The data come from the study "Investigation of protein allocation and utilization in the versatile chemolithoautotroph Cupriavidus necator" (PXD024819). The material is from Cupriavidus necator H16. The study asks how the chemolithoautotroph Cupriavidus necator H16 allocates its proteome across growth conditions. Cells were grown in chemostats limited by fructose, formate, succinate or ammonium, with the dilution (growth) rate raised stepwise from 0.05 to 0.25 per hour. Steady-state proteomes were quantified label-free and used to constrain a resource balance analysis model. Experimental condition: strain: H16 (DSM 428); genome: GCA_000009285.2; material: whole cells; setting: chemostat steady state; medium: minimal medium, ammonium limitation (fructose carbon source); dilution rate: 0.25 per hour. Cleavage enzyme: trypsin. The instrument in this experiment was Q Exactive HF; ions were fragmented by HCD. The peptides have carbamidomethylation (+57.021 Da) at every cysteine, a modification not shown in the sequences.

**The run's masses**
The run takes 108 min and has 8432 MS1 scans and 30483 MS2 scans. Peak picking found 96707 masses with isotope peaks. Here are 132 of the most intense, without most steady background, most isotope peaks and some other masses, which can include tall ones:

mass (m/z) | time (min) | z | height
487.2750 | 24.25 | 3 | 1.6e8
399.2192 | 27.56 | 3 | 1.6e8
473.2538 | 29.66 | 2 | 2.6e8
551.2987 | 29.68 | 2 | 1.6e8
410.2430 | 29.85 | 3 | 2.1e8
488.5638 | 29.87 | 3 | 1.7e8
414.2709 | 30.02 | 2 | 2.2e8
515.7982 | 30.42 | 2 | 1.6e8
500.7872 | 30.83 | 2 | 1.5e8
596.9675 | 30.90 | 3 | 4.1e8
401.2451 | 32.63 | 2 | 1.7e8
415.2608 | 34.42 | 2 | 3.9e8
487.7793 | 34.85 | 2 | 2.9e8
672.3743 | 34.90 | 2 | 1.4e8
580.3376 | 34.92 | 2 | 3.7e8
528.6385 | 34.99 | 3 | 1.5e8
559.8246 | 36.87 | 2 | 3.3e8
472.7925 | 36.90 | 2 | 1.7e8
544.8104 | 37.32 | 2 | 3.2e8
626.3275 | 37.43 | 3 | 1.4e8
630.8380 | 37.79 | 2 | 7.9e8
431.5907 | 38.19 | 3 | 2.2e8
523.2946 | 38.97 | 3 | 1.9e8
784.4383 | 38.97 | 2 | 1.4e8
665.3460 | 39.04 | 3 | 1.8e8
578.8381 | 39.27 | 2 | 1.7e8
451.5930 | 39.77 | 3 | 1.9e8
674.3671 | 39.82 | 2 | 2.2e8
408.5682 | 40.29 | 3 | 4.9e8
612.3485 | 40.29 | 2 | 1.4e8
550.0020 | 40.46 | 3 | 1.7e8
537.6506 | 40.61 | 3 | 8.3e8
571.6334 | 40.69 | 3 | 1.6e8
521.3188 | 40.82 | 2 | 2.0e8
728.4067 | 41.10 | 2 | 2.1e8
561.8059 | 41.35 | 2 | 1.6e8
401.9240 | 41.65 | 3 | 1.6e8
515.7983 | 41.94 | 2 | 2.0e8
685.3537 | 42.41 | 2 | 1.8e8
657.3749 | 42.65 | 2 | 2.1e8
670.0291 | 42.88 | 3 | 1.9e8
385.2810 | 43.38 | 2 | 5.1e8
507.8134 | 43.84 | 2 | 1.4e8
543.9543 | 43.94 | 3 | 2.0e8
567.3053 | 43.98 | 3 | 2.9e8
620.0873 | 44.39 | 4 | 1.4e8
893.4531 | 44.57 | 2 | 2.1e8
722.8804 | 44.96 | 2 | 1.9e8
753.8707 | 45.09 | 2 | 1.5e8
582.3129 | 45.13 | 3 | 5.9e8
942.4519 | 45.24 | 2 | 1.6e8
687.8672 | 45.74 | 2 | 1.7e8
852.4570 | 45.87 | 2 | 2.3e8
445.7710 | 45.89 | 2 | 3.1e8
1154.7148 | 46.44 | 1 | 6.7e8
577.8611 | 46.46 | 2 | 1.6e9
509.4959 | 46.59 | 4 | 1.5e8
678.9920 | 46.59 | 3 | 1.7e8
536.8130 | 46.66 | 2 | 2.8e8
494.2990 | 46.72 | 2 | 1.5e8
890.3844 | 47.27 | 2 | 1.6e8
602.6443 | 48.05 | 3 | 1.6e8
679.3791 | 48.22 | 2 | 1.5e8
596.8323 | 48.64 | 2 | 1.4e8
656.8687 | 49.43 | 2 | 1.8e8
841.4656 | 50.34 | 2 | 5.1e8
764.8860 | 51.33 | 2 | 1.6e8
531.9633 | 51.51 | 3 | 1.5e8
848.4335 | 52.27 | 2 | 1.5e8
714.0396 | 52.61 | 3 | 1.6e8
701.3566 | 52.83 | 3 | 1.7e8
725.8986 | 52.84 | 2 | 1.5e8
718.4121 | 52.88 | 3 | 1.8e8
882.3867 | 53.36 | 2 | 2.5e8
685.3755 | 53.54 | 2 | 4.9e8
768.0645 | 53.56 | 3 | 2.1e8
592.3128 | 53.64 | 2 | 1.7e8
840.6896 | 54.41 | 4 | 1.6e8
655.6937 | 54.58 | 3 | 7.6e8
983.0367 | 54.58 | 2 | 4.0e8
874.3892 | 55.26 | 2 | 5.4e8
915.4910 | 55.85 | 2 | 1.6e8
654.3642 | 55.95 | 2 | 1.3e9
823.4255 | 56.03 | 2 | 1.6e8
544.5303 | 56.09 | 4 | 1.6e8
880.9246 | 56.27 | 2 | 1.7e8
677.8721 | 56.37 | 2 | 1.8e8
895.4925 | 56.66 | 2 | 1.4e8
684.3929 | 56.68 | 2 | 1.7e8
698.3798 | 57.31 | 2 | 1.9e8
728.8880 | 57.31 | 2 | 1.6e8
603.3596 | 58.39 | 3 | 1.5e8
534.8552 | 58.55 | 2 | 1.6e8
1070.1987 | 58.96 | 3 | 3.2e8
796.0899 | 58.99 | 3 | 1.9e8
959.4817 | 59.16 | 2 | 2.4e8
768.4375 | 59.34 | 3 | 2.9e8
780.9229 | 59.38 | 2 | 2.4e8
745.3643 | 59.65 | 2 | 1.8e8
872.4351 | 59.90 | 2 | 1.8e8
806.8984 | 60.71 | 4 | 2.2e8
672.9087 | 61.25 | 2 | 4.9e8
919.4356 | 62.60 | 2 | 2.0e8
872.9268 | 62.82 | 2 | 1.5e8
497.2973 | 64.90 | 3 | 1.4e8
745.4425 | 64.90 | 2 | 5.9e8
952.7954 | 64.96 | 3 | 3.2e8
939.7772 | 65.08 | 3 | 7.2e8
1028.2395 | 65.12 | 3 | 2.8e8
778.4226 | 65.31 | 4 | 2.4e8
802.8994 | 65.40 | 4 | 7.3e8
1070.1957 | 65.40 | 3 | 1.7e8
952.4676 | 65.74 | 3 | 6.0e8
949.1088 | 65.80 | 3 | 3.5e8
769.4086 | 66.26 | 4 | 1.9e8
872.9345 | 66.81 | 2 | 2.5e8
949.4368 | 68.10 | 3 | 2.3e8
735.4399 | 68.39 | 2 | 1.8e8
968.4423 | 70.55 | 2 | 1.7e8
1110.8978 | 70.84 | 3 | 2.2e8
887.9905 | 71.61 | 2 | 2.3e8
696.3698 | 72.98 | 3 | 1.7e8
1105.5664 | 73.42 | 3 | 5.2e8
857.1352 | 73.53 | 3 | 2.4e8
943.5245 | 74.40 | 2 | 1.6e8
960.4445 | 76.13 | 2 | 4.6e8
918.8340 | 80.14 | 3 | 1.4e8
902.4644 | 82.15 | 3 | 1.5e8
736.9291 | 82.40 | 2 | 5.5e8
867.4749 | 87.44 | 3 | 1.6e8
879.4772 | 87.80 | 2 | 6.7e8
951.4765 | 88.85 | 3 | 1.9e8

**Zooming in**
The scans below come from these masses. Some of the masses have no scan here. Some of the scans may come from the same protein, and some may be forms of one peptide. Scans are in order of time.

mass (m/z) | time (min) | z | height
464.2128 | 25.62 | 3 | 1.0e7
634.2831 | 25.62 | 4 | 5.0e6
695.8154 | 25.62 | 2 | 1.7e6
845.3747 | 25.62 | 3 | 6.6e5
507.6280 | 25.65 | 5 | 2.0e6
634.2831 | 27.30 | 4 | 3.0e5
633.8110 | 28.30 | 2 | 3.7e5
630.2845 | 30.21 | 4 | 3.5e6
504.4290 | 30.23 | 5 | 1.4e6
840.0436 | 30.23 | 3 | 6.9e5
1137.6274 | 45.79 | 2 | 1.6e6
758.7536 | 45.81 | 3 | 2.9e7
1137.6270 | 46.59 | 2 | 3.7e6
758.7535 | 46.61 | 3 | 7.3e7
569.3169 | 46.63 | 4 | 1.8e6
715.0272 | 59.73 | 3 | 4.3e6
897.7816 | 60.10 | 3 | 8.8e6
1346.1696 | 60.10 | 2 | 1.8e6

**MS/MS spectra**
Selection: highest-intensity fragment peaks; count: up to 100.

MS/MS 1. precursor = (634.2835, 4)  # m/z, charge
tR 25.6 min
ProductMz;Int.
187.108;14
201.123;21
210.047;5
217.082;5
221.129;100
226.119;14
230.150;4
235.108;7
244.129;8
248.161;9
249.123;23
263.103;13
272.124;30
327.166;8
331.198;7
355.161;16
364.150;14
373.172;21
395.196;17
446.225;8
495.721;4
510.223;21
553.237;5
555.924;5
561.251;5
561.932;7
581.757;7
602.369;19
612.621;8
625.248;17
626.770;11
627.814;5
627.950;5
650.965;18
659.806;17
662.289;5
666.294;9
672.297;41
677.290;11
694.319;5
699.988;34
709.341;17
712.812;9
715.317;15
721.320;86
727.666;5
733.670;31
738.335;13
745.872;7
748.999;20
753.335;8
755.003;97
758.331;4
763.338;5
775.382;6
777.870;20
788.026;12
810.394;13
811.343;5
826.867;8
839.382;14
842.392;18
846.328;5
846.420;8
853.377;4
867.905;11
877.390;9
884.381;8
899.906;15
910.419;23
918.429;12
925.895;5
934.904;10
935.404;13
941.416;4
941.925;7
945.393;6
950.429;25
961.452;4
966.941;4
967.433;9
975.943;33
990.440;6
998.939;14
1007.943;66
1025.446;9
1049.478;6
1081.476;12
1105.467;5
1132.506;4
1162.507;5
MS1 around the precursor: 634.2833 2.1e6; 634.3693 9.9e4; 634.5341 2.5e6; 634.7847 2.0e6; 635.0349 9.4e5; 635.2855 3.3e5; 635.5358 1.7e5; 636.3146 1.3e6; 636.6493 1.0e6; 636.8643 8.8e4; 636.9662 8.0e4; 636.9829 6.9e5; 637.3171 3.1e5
Matched peaks: y2 +TK at 248.161, y3 +M(ox) at 395.196, y4 +D at 510.223, y5 +D at 625.248, y6 +I at 738.335, y7 +T at 839.382, y8 +A at 910.419, y9 +D at 1025.446, y10 +H at 1162.507, y10^2 at 581.757, y11^2 +R at 659.806, y12^2 +V at 709.341, y13^2 +H at 777.870, y14^2 +E at 842.392, y14^3 at 561.932, y15^2 +D at 899.906, y16^2 +T at 950.429, y17^2 +D at 1007.943, y17^3 at 672.297, y18^2 +F at 1081.476, y18^3 at 721.320, y19^3 +T at 755.003, y20^3 +V at 788.026, b3 +GDV at 272.124, b4 +T at 373.172, y2-H2O at 230.150, y3-CH4SO at 331.198, y4-CH4SO at 446.225, y5-CH4SO at 561.251, y7-CH4SO at 775.382, y8-CH4SO at 846.420, y9-CH4SO at 961.452, y13-CH4SO^2 at 745.872, y14-CH4SO^2 at 810.394, y15-CH4SO^2 at 867.905, y16-CH4SO^2 at 918.429, y16-H2O^2 at 941.416, y17-CH4SO^2 at 975.943, y17-H2O^2 at 998.939, y18-CH4SO^2 at 1049.478, b4-H2O at 355.161, a3 at 244.129, int VT at 201.123, int DT at 217.082, int TF-CO at 221.129, int FD-CO at 235.108, int TF at 249.123, int FD at 263.103, int TFD at 364.150, y16-H2O^2 13C at 941.925
Candidates:
  GDVTFDTDEHVRHDATIDDM(ox)TK | near certain
Protein: Beta-ketothiolase BktB (bktB, Q0KBP1)

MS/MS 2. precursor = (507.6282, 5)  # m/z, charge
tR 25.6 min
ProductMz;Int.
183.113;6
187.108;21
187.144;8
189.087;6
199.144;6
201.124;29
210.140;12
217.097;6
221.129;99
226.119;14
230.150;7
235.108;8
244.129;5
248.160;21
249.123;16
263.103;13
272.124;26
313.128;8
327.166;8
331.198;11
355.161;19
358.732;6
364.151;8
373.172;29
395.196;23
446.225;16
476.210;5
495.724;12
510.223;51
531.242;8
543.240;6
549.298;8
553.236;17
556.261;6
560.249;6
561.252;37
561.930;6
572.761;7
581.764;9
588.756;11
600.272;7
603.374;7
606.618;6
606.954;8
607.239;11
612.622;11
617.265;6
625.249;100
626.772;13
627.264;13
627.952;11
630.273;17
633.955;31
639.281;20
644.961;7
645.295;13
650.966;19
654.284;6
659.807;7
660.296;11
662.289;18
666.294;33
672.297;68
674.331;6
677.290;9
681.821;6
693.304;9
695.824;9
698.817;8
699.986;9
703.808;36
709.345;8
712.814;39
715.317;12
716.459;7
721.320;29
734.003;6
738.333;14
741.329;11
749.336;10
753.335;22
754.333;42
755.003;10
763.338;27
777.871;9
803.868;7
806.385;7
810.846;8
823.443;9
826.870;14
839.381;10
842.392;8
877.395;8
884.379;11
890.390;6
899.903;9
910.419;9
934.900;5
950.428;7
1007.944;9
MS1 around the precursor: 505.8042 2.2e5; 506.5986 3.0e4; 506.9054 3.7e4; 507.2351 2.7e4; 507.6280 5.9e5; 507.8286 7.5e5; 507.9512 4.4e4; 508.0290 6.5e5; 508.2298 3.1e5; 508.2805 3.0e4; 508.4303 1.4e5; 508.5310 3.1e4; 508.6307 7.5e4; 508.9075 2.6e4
Same neutral mass as scan 1, at another charge and at about the same time. Shared peaks include scan 1's y14^2, y14^3, y15^2, y16^2, y17^2, y17^3, y18^3 and y19^3.
Matched peaks: y2 +TK at 248.160, y3 +M(ox) at 395.196, y4 +D at 510.223, y5 +D at 625.249, y5^2 at 313.128, y6 +I at 738.333, y7 +T at 839.381, y8 +A at 910.419, y11^2 +RHD at 659.807, y12^2 +V at 709.345, y13^2 +H at 777.871, y14^2 +E at 842.392, y14^3 at 561.930, y15^2 +D at 899.903, y15^3 at 600.272, y16^2 +T at 950.428, y16^3 at 633.955, y17^2 +D at 1007.944, y17^3 at 672.297, y18^3 +F at 721.320, y19^3 +T at 755.003, b3 +GDV at 272.124, b4 +T at 373.172, y2-H2O at 230.150, y3-CH4SO at 331.198, y4-CH4SO at 446.225, y5-CH4SO at 561.252, y5-H2O at 607.239, y6-CH4SO at 674.331, b4-H2O at 355.161, b16-NH3^2 at 890.390, a3 at 244.129, int TFD at 364.151
Candidates:
  GDVTFDTDEHVRHDATIDDM(ox)TK | near certain
Protein: Beta-ketothiolase BktB (bktB, Q0KBP1)

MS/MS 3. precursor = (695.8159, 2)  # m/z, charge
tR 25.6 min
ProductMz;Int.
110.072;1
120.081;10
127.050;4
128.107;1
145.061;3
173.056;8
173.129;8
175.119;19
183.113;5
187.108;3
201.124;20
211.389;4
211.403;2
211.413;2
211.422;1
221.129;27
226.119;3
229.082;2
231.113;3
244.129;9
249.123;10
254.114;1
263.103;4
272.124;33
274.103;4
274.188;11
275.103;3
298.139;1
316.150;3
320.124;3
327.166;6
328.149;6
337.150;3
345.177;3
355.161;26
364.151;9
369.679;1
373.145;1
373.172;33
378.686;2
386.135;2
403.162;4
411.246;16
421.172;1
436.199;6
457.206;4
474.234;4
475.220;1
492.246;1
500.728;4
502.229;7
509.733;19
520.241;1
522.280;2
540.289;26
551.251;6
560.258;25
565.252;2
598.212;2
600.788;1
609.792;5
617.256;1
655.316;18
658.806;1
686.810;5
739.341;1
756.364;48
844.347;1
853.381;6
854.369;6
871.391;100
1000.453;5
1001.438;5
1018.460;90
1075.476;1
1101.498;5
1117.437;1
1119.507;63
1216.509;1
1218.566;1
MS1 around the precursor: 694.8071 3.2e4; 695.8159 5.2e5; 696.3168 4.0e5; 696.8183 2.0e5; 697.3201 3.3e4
Compared with scan 2, this peptide measures about 1143.49 Da lighter. Shared peaks include that scan's b3 and b4. Shifted by that mass, divided by the ion's charge: that scan's y16^2 to 378.686 (y6^2 here), y17^2 to 436.199 (y7^2 here).
Matched peaks: y1 +R at 175.119, y2 +V at 274.188, y3 +H at 411.246, y4 +E at 540.289, y5 +D at 655.316, y6 +T at 756.364, y6^2 at 378.686, y7 +D at 871.391, y7^2 at 436.199, y8 +F at 1018.460, y8^2 at 509.733, y9 +T at 1119.507, y9^2 at 560.258, y10 +V at 1218.566, y10^2 at 609.792, b2 +GD at 173.056, b3 +V at 272.124, b4 +T at 373.172, b5 +F at 520.241, b10 at 1117.437, b11 +V at 1216.509, y4-H2O at 522.280, y6-NH3 at 739.341, y6-H2O^2 at 369.679, y7-H2O at 853.381, y7-NH3 at 854.369, y8-H2O at 1000.453, y8-NH3 at 1001.438, y8-H2O^2 at 500.728, y9-H2O at 1101.498, y9-H2O^2 at 551.251, y10-H2O^2 at 600.788, b3-H2O at 254.114, b4-H2O at 355.161, b5-H2O at 502.229, b6-H2O at 617.256, a2 at 145.061, a3 at 244.129, a4 at 345.177, a5 at 492.246, precursor-H2O^2 at 686.810, int VT-CO at 173.129, int VT-H2O at 183.113, int VT at 201.124, int TF-CO at 221.129, int TF-H2O at 231.113, int TF at 249.123, int FD at 263.103, int DVT-H2O at 298.139, int DVT at 316.150, int TFD at 364.151, H immonium at 110.072, F immonium at 120.081
Candidates:
  GDVTFDTDEHVR | near certain
Protein: Beta-ketothiolase BktB (bktB, Q0KBP1)

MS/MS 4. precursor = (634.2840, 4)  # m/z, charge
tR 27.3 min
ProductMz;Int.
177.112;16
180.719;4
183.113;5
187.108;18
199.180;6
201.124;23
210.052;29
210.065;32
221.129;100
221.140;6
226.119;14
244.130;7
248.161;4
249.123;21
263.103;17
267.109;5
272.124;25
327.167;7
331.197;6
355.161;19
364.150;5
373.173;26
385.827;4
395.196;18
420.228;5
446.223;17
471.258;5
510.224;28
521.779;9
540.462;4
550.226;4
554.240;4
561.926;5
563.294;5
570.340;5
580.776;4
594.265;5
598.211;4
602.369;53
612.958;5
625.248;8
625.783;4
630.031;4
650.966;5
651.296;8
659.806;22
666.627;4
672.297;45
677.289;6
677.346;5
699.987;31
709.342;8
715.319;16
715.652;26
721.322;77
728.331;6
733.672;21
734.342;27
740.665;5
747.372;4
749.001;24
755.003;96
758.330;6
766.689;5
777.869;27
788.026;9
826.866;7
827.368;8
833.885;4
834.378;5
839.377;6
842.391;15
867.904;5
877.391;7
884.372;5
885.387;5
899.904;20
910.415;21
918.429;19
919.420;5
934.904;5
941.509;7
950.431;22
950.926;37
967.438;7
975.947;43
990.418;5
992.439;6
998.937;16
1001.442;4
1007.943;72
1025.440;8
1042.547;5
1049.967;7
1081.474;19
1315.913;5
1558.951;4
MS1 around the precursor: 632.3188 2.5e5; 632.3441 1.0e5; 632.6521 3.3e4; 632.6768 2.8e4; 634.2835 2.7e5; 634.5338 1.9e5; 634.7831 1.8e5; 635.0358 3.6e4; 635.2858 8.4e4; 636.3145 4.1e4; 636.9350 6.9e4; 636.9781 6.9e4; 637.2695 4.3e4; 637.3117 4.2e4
The same precursor as scan 1, but 2 min later. Recurring here: that scan's y15^2, y16^2, y17^2, y17^3, y18^2, y18^3, y19^3 and y20^3.
Matched peaks: y2 +TK at 248.161, y3 +M(ox) at 395.196, y4 +D at 510.224, y5 +D at 625.248, y7 +TI at 839.377, y8 +A at 910.415, y9 +D at 1025.440, y11^2 +RH at 659.806, y12^2 +V at 709.342, y13^2 +H at 777.869, y14^2 +E at 842.391, y14^3 at 561.926, y15^2 +D at 899.904, y16^2 +T at 950.431, y17^2 +D at 1007.943, y17^3 at 672.297, y18^2 +F at 1081.474, y18^3 at 721.322, y19^3 +T at 755.003, y20^3 +V at 788.026, b3 +GDV at 272.124, b4 +T at 373.173, y3-CH4SO at 331.197, y4-CH4SO at 446.223, y11-NH3^2 at 651.296, y12-CH4SO^2 at 677.346, y14-NH3^2 at 833.885, y15-CH4SO^2 at 867.904, y16-CH4SO^2 at 918.429, y17-CH4SO^2 at 975.947, y17-H2O^2 at 998.937, b4-H2O at 355.161, b10-H2O^2 at 550.226, a3 at 244.130, precursor-NH3^4 at 630.031, int VT-H2O at 183.113, int VT at 201.124, int TF-CO at 221.129, int TF at 249.123, int FD at 263.103, int EH at 267.109, int TFD at 364.150, y16^2 13C at 950.926
Candidates:
  GDVTFDTDEHVRHDATIDDM(ox)TK | near certain
Protein: Beta-ketothiolase BktB (bktB, Q0KBP1)

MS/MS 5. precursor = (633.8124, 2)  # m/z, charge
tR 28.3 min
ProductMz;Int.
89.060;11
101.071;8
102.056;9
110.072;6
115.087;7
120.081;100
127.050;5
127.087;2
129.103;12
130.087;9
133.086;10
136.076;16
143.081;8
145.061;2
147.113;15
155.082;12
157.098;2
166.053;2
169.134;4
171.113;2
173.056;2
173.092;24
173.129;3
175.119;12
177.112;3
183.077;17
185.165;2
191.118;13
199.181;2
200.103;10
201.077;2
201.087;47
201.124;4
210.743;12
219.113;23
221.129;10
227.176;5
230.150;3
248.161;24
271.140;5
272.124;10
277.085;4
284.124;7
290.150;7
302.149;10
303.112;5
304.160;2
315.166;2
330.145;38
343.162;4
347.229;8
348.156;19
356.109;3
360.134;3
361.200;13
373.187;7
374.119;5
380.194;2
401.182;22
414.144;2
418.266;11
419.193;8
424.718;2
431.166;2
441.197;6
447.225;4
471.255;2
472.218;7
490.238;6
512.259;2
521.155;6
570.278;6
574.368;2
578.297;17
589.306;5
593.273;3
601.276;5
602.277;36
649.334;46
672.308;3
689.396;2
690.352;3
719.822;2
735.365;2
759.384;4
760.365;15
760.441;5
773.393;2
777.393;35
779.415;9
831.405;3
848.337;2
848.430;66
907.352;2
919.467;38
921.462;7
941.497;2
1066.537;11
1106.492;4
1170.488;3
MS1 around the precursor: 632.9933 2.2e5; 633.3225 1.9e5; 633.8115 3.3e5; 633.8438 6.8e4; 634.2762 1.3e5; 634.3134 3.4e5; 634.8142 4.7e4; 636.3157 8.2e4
Matched peaks: y1 +K at 147.113, y2 +T at 248.161, y3 +V at 347.229, y4 +A at 418.266, y5 +C at 578.297, y6 +A at 649.334, y7 +Q at 777.393, y8 +A at 848.430, y8^2 at 424.718, y9 +A at 919.467, y10 +F at 1066.537, b2 +EA at 201.087, b3 +F at 348.156, b4 +A at 419.193, y1-H2O at 129.103, y1-NH3 at 130.087, y2-H2O at 230.150, y7-H2O at 759.384, y7-NH3 at 760.365, y7-H2O^2 at 380.194, y8-NH3 at 831.405, b2-H2O at 183.077, b3-H2O at 330.145, b4-H2O at 401.182, b5-H2O at 472.218, a1 at 102.056, a2 at 173.092, int AA-CO at 115.087, int AA at 143.081, int AV at 171.113, int VT-CO at 173.129, int AF-CO at 191.118, int AQ at 200.103, int VT at 201.124, int AF at 219.113, int AAQ at 271.140, int AFA at 290.150, int ACA at 303.112, int QAC at 360.134, Q immonium at 101.071, F immonium at 120.081
Candidates:
  EAFAAQACAVTK | near certain
Protein: Beta-ketothiolase BktB (bktB, Q0KBP1)

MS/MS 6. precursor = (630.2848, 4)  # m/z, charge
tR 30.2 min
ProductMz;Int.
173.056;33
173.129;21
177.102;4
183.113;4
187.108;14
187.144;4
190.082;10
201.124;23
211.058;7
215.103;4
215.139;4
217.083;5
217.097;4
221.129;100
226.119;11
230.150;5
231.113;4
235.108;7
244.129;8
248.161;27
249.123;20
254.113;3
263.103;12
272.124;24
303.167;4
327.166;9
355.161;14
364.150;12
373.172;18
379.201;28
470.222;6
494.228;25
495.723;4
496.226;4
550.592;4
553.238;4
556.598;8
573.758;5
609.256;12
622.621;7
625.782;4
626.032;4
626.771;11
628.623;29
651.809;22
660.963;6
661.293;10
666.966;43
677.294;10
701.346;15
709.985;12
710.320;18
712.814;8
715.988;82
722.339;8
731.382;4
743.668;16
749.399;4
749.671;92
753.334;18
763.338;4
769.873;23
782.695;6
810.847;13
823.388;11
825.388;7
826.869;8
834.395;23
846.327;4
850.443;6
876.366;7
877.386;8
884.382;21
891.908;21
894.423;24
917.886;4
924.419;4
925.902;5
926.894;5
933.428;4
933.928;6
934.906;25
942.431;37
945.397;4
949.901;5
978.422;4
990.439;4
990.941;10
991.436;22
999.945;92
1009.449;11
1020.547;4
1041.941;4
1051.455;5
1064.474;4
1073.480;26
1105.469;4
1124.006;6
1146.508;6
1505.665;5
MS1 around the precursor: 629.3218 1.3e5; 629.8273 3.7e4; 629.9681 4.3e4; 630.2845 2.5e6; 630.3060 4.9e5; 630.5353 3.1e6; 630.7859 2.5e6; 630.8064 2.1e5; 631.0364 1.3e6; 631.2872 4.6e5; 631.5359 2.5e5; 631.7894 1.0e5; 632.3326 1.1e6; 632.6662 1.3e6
Relative to scan 2, this peptide measures about 15.99 Da lighter. The peaks in common include scan 2's b3, b4 and y2. Shifted by that mass: that scan's y3 to 379.201, y4 to 494.228, y5 to 609.256, y6 to 722.339, y7 to 823.388.
Matched peaks: y2 +TK at 248.161, y3 +M at 379.201, y4 +D at 494.228, y5 +D at 609.256, y6 +I at 722.339, y7 +T at 823.388, y8 +A at 894.423, y9 +D at 1009.449, y10 +H at 1146.508, y10^2 at 573.758, y11^2 +R at 651.809, y12^2 +V at 701.346, y13^2 +H at 769.873, y14^2 +E at 834.395, y14^3 at 556.598, y15^2 +D at 891.908, y16^2 +T at 942.431, y16^3 at 628.623, y17^2 +D at 999.945, y17^3 at 666.966, y18^2 +F at 1073.480, y18^3 at 715.988, y19^2 +T at 1124.006, y19^3 at 749.671, y20^3 +V at 782.695, b2 +GD at 173.056, b3 +V at 272.124, b4 +T at 373.172, y2-H2O at 230.150, y9-H2O at 991.436, y9-H2O^2 at 496.226, y14-H2O^2 at 825.388, y16-H2O^2 at 933.428, y17-H2O^2 at 990.941, y18-H2O^2 at 1064.474, b3-H2O at 254.113, b4-H2O at 355.161, a3 at 244.129, precursor-H2O^4 at 625.782, precursor-NH3^4 at 626.032, int VT-CO at 173.129, int VT-H2O at 183.113, int DV-CO at 187.108, int TI-CO at 187.144, int VT at 201.124, int DV at 215.103, int TI at 215.139, int DT at 217.083, int TF-CO at 221.129, int TF-H2O at 231.113, int FD-CO at 235.108, int TF at 249.123, int FD at 263.103, int TFD at 364.150, y16-H2O^2 13C at 933.928
Candidates:
  GDVTFDTDEHVRHDATIDDMTK | near certain
Protein: Beta-ketothiolase BktB (bktB, Q0KBP1)

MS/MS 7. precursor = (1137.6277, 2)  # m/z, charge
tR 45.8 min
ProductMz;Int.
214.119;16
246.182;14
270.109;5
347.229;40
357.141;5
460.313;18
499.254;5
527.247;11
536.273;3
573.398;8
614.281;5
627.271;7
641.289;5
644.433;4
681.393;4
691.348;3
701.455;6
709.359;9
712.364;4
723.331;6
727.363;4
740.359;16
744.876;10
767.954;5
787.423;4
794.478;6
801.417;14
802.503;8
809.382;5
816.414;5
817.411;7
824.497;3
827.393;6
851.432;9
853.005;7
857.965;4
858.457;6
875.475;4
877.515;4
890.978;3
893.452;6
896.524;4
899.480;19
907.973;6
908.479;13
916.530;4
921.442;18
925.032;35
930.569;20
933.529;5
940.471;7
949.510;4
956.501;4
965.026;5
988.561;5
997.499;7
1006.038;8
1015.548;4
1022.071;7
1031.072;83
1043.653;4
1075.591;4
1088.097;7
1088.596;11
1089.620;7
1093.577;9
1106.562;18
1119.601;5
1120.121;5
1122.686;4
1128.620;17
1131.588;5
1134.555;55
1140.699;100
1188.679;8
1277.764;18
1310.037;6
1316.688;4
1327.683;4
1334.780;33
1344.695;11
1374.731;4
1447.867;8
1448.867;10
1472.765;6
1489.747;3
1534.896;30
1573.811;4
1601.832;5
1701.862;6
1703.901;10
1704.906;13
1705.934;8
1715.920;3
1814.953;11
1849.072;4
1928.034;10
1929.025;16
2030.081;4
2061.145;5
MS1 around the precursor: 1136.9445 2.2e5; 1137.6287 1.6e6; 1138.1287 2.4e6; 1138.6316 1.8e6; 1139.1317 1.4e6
Matched peaks: y2 +VK at 246.182, y3 +T at 347.229, y4 +I at 460.313, y5 +L at 573.398, y6 +A at 644.433, y7 +G at 701.455, y8 +T at 802.503, y10 +GA at 930.569, y11 +I at 1043.653, y12 +P at 1140.699, y13 +H at 1277.764, y14 +G at 1334.780, y15 +L at 1447.867, y16 +S at 1534.896, y16^2 at 767.954, y17^2 +I at 824.497, y18^2 +G at 853.005, y19^2 +S at 896.524, y20 +G at 1849.072, y20^2 at 925.032, y22 +PN(deam) at 2061.145, y22^2 at 1031.072, y23^2 +N at 1088.097, b2 +VN at 214.119, b7 at 627.271, b8 +I at 740.359, b9 +S at 827.393, b10 +L at 940.471, b11 +G at 997.499, b12 +H at 1134.555, b14 +PI at 1344.695, b16 +GA at 1472.765, b17 +T at 1573.811, b19 +GA at 1701.862, b19^2 at 851.432, b20 +L at 1814.953, b20^2 at 907.973, b21 +I at 1928.034, y12-H2O at 1122.686, y20-NH3^2 at 916.530, y22-H2O^2 at 1022.071, b8-NH3 at 723.331, b9-H2O at 809.382, b14-NH3 at 1327.683, b22-H2O^2 at 1006.038, a8 at 712.364, a12 at 1106.562, precursor-H2O^2 at 1128.620, int PN(deam)G at 270.109, int PN(deam)GS at 357.141, int PN(deam)GSGI at 527.247, b20^2 13C at 908.479, y23^2 13C at 1088.596, y15 13C at 1448.867, b21 13C at 1929.025
Candidates:
  VNPN(deam)GSGISLGHPIGATGALITVK | near certain
Protein: Beta-ketothiolase BktB (bktB, Q0KBP1)

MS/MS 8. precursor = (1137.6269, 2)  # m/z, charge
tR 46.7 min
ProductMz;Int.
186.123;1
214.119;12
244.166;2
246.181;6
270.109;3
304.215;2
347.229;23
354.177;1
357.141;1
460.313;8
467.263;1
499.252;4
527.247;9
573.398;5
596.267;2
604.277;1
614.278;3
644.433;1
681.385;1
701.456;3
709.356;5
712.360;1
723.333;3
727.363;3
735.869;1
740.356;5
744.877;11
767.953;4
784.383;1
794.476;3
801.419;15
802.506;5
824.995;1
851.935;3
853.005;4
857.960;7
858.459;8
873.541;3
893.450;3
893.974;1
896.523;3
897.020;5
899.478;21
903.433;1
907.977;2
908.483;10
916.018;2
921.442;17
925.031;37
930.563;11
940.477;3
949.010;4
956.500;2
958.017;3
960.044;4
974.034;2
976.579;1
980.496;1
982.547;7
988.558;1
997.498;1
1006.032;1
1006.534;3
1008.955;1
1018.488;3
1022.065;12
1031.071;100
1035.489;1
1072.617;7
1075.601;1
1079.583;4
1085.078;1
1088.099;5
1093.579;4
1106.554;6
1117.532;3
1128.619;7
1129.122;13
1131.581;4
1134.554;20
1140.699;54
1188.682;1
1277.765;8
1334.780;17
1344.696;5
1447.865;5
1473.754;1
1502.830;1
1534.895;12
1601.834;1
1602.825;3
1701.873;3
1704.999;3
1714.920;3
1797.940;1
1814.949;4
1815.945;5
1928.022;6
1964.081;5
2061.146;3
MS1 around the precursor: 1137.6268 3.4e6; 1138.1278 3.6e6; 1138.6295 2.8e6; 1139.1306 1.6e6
Same precursor as scan 7. Shared peaks include that scan's y16, y16^2, y18^2, y19^2, y20^2, y22, y22^2 and y23^2.
Matched peaks: y2 +VK at 246.181, y3 +T at 347.229, y4 +I at 460.313, y5 +L at 573.398, y6 +A at 644.433, y7 +G at 701.456, y8 +T at 802.506, y9 +A at 873.541, y10 +G at 930.563, y12 +PI at 1140.699, y13 +H at 1277.765, y14 +G at 1334.780, y15 +L at 1447.865, y16 +S at 1534.895, y16^2 at 767.953, y18 +GI at 1704.999, y18^2 at 853.005, y19^2 +S at 896.523, y20^2 +G at 925.031, y21 +N(deam) at 1964.081, y21^2 at 982.547, y22 +P at 2061.146, y22^2 at 1031.071, y23^2 +N at 1088.099, b2 +VN at 214.119, b8 at 740.356, b10 +SL at 940.477, b11 +G at 997.498, b12 +H at 1134.554, b14 +PI at 1344.696, b19 at 1701.873, b20 +L at 1814.949, b20^2 at 907.977, b21 +I at 1928.022, y20-H2O^2 at 916.018, y21-NH3^2 at 974.034, y22-H2O^2 at 1022.065, y23-NH3^2 at 1079.583, b8-NH3 at 723.333, b12-NH3 at 1117.532, b22-H2O^2 at 1006.032, b22-NH3^2 at 1006.534, a2 at 186.123, a8 at 712.360, a12 at 1106.554, precursor-H2O^2 at 1128.619, precursor-NH3^2 at 1129.122, int PN(deam)G at 270.109, int PN(deam)GS at 357.141, int PN(deam)GSGI at 527.247, y19^2 13C at 897.020, b20 13C at 1815.945
Candidates:
  VNPN(deam)GSGISLGHPIGATGALITVK | near certain
Protein: Beta-ketothiolase BktB (bktB, Q0KBP1)

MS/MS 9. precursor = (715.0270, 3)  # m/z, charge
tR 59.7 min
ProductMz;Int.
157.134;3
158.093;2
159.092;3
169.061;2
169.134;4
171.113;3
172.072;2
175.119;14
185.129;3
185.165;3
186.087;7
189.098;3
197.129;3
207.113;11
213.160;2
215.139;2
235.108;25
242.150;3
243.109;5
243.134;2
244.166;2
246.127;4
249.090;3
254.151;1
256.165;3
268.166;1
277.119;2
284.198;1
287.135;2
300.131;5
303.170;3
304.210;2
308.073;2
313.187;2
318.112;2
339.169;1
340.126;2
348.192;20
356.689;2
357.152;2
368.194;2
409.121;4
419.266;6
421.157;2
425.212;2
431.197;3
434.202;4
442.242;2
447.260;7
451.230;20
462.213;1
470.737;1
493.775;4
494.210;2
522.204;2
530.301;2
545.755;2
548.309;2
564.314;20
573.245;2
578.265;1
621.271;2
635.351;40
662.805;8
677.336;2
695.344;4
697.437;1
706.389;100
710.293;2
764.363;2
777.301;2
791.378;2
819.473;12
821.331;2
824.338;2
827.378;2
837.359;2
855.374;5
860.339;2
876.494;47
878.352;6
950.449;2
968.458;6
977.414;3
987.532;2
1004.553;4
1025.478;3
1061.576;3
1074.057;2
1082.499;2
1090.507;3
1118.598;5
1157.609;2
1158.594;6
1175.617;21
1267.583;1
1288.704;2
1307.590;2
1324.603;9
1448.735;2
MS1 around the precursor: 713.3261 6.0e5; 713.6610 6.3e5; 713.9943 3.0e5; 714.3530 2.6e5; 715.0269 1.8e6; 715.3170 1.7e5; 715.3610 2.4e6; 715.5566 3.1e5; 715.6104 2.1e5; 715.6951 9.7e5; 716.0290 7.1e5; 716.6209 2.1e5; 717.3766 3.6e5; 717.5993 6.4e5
Matched peaks: y1 +R at 175.119, y3 +FE at 451.230, y4 +I at 564.314, y5 +A at 635.351, y6 +A at 706.389, y7 +I at 819.473, y8 +G at 876.494, y9 +Q at 1004.553, y10 +G at 1061.576, y11 +G at 1118.598, y12 +G at 1175.617, y13 +I at 1288.704, y14 +C at 1448.735, b2 +YA at 235.108, b3 +L at 348.192, b4 +V at 447.260, b5 +T at 548.309, b6 +M(ox) at 695.344, b7 +C at 855.374, b8 +I at 968.458, b9 +G at 1025.478, b10 +G at 1082.499, b12 +GQ at 1267.583, b13 +G at 1324.603, y1-NH3 at 158.093, y2-NH3 at 287.135, y3-NH3 at 434.202, y9-NH3 at 987.532, y9-H2O^2 at 493.775, y12-H2O at 1157.609, y12-NH3 at 1158.594, b5-H2O at 530.301, b6-H2O at 677.336, b7-CH4SO at 791.378, b7-H2O at 837.359, b8-H2O at 950.449, a2 at 207.113, a4 at 419.266, a7 at 827.378, int AL-CO at 157.134, int IG at 171.113, int GGG at 172.072, int AL at 185.129, int LV-CO at 185.165, int GQ at 186.087, int LV at 213.160, int GIA at 242.150, int GGQ at 243.109, int TM(ox) at 249.090, int IAA at 256.165, int FE at 277.119, int ALV at 284.198, int GGGQ at 300.131, int M(ox)C at 308.073, int GIAA at 313.187, int TM(ox)C at 409.121, int M(ox)CI at 421.157, int TM(ox)CI at 522.204
Candidates:
  YALVTM(ox)CIGGGQGIAAIFER | near certain
Protein: Beta-ketothiolase BktB (bktB, Q0KBP1)

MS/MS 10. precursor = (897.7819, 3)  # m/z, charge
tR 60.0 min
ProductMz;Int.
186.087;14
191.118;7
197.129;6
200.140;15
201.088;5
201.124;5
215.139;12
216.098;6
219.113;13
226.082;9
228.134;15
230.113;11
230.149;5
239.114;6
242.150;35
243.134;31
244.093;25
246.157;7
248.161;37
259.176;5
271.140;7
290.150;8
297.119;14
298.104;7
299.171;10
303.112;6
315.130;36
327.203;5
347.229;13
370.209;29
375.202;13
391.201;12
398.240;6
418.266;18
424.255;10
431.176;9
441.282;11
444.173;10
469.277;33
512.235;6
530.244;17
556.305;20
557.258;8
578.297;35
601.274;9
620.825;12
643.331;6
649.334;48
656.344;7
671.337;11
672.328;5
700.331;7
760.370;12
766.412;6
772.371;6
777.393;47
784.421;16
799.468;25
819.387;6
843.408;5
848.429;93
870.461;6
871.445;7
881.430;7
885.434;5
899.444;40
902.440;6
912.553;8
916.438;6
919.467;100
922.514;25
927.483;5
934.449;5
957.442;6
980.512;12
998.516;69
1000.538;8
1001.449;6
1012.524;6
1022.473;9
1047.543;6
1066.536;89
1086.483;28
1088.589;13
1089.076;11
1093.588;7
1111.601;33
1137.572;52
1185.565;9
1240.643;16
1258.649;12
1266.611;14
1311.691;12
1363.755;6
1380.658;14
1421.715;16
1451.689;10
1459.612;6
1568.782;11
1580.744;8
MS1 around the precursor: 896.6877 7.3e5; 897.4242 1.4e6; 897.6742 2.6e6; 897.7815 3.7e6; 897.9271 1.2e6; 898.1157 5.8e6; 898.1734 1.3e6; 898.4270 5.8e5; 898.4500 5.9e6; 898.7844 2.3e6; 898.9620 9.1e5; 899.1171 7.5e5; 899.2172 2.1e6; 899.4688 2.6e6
Compared with scan 5, the neutral mass is about 1424.71 Da heavier. The peaks in common include that scan's y3, y4, y5, y6, y7, y8, y9 and y10.
Matched peaks: y2 +TK at 248.161, y3 +V at 347.229, y4 +A at 418.266, y5 +C at 578.297, y6 +A at 649.334, y7 +Q at 777.393, y8 +A at 848.429, y9 +A at 919.467, y10 +F at 1066.536, y11 +A at 1137.572, y12 +E at 1266.611, y13 +N at 1380.658, y14 +A at 1451.689, y15 +E at 1580.744, b3 +AGL at 242.150, b4 +Q at 370.209, b5 +V at 469.277, b6 +S at 556.305, b7 +D at 671.337, b8 +L at 784.421, b9 +D at 899.444, b10 +V at 998.516, b11 +I at 1111.601, b12 +E at 1240.643, b13 +A at 1311.691, y2-H2O at 230.149, y4-NH3^2 at 201.124, y7-NH3 at 760.370, y9-NH3 at 902.440, b8-H2O at 766.412, b9-H2O at 881.430, b10-H2O at 980.512, b11-H2O at 1093.588, a5 at 441.282, int AN at 186.087, int AF-CO at 191.118, int QV-CO at 200.140, int EA at 201.088, int IE-CO at 215.139, int NE-CO at 216.098, int AF at 219.113, int NE-H2O at 226.082, int QV at 228.134, int IE at 243.134, int NE at 244.093, int AAQ at 271.140, int AFA at 290.150, int EAN-H2O at 297.119, int GLQ at 299.171, int ACA at 303.112, int EAN at 315.130, int GLQV at 398.240, int SDLD at 431.176, int EANE at 444.173
Candidates:
  AGLQVSDLDVIEANEAFAAQACAVTK | near certain
Protein: Beta-ketothiolase BktB (bktB, Q0KBP1)

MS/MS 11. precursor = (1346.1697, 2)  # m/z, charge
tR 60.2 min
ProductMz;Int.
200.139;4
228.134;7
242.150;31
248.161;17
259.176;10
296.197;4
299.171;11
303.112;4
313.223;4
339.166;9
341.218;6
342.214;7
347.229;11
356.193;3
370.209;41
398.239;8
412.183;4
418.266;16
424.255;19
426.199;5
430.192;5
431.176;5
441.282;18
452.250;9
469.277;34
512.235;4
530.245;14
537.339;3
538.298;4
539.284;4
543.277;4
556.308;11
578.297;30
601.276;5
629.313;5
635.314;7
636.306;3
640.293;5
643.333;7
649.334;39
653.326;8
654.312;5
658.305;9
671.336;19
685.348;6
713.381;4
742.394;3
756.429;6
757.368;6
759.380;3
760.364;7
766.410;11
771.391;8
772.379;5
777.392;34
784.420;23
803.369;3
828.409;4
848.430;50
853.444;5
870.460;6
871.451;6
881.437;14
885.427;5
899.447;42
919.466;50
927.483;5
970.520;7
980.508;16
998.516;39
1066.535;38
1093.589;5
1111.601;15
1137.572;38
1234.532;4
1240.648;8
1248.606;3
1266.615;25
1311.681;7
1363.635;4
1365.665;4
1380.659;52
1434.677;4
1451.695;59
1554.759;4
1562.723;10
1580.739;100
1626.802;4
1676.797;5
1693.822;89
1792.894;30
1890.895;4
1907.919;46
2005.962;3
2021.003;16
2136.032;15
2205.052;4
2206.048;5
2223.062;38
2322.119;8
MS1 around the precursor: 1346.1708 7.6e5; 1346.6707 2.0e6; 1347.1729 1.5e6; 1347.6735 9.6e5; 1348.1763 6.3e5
The same neutral mass as scan 10, at another charge and at about the same time. Recurring here: that scan's y8, y9, y10, y11, y12, y13, y14 and y15.
Matched peaks: y2 +TK at 248.161, y3 +V at 347.229, y4 +A at 418.266, y5 +C at 578.297, y6 +A at 649.334, y7 +Q at 777.392, y8 +A at 848.430, y9 +A at 919.466, y10 +F at 1066.535, y11 +A at 1137.572, y12 +E at 1266.615, y13 +N at 1380.659, y14 +A at 1451.695, y15 +E at 1580.739, y16 +I at 1693.822, y17 +V at 1792.894, y18 +D at 1907.919, y19 +L at 2021.003, y20 +D at 2136.032, y21 +S at 2223.062, y22 +V at 2322.119, b3 +AGL at 242.150, b4 +Q at 370.209, b5 +V at 469.277, b6 +S at 556.308, b7 +D at 671.336, b8 +L at 784.420, b9 +D at 899.447, b10 +V at 998.516, b11 +I at 1111.601, b12 +E at 1240.648, b13 +A at 1311.681, b15 +NE at 1554.759, y7-H2O at 759.380, y7-NH3 at 760.364, y12-H2O at 1248.606, y13-NH3 at 1363.635, y14-NH3 at 1434.677, y15-H2O at 1562.723, y16-NH3 at 1676.797, y18-NH3 at 1890.895, y21-H2O at 2205.052, y21-NH3 at 2206.048, b5-NH3 at 452.250, b6-H2O at 538.298, b6-NH3 at 539.284, b7-H2O at 653.326, b7-NH3 at 654.312, b8-H2O at 766.410, b9-H2O at 881.437, b10-H2O at 980.508, b11-H2O at 1093.589, a4 at 342.214, a5 at 441.282, a8 at 756.429, a9 at 871.451, a10 at 970.520, int QV-CO at 200.139, int QV at 228.134, int GLQ at 299.171, int ACA at 303.112, int LQV at 341.218, int GLQV at 398.239, int QVSD at 430.192, int SDLD at 431.176
Candidates:
  AGLQVSDLDVIEANEAFAAQACAVTK | near certain
Protein: Beta-ketothiolase BktB (bktB, Q0KBP1)

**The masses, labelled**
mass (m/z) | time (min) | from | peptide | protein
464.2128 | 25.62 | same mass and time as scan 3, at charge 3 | GDVTFDTDEHVR | bktB
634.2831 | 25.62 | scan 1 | GDVTFDTDEHVRHDATIDDM(ox)TK | bktB
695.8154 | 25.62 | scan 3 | GDVTFDTDEHVR | bktB
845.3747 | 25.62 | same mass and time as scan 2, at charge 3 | GDVTFDTDEHVRHDATIDDM(ox)TK | bktB
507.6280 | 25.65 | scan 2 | GDVTFDTDEHVRHDATIDDM(ox)TK | bktB
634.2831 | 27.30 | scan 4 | GDVTFDTDEHVRHDATIDDM(ox)TK | bktB
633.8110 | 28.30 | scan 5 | EAFAAQACAVTK | bktB
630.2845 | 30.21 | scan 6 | GDVTFDTDEHVRHDATIDDMTK | bktB
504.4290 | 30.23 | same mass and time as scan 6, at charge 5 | GDVTFDTDEHVRHDATIDDMTK | bktB
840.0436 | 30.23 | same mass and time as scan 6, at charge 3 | GDVTFDTDEHVRHDATIDDMTK | bktB
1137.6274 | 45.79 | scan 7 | VNPN(deam)GSGISLGHPIGATGALITVK | bktB
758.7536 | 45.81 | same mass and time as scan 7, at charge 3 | VNPN(deam)GSGISLGHPIGATGALITVK | bktB
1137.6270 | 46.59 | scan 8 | VNPN(deam)GSGISLGHPIGATGALITVK | bktB
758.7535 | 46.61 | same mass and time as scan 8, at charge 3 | VNPN(deam)GSGISLGHPIGATGALITVK | bktB
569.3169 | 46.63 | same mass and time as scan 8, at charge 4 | VNPN(deam)GSGISLGHPIGATGALITVK | bktB
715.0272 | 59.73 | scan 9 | YALVTM(ox)CIGGGQGIAAIFER | bktB
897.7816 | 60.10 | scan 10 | AGLQVSDLDVIEANEAFAAQACAVTK | bktB
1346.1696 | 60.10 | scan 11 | AGLQVSDLDVIEANEAFAAQACAVTK | bktB

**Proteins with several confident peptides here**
- Scans 1, 2, 3, 4, 5, 6, 7, 8, 9, 10 and 11: 6 peptides of Beta-ketothiolase BktB (bktB, Q0KBP1). These scans cover residues 210-231, 305-330, 339-362 and 374-393 of its 394 residues.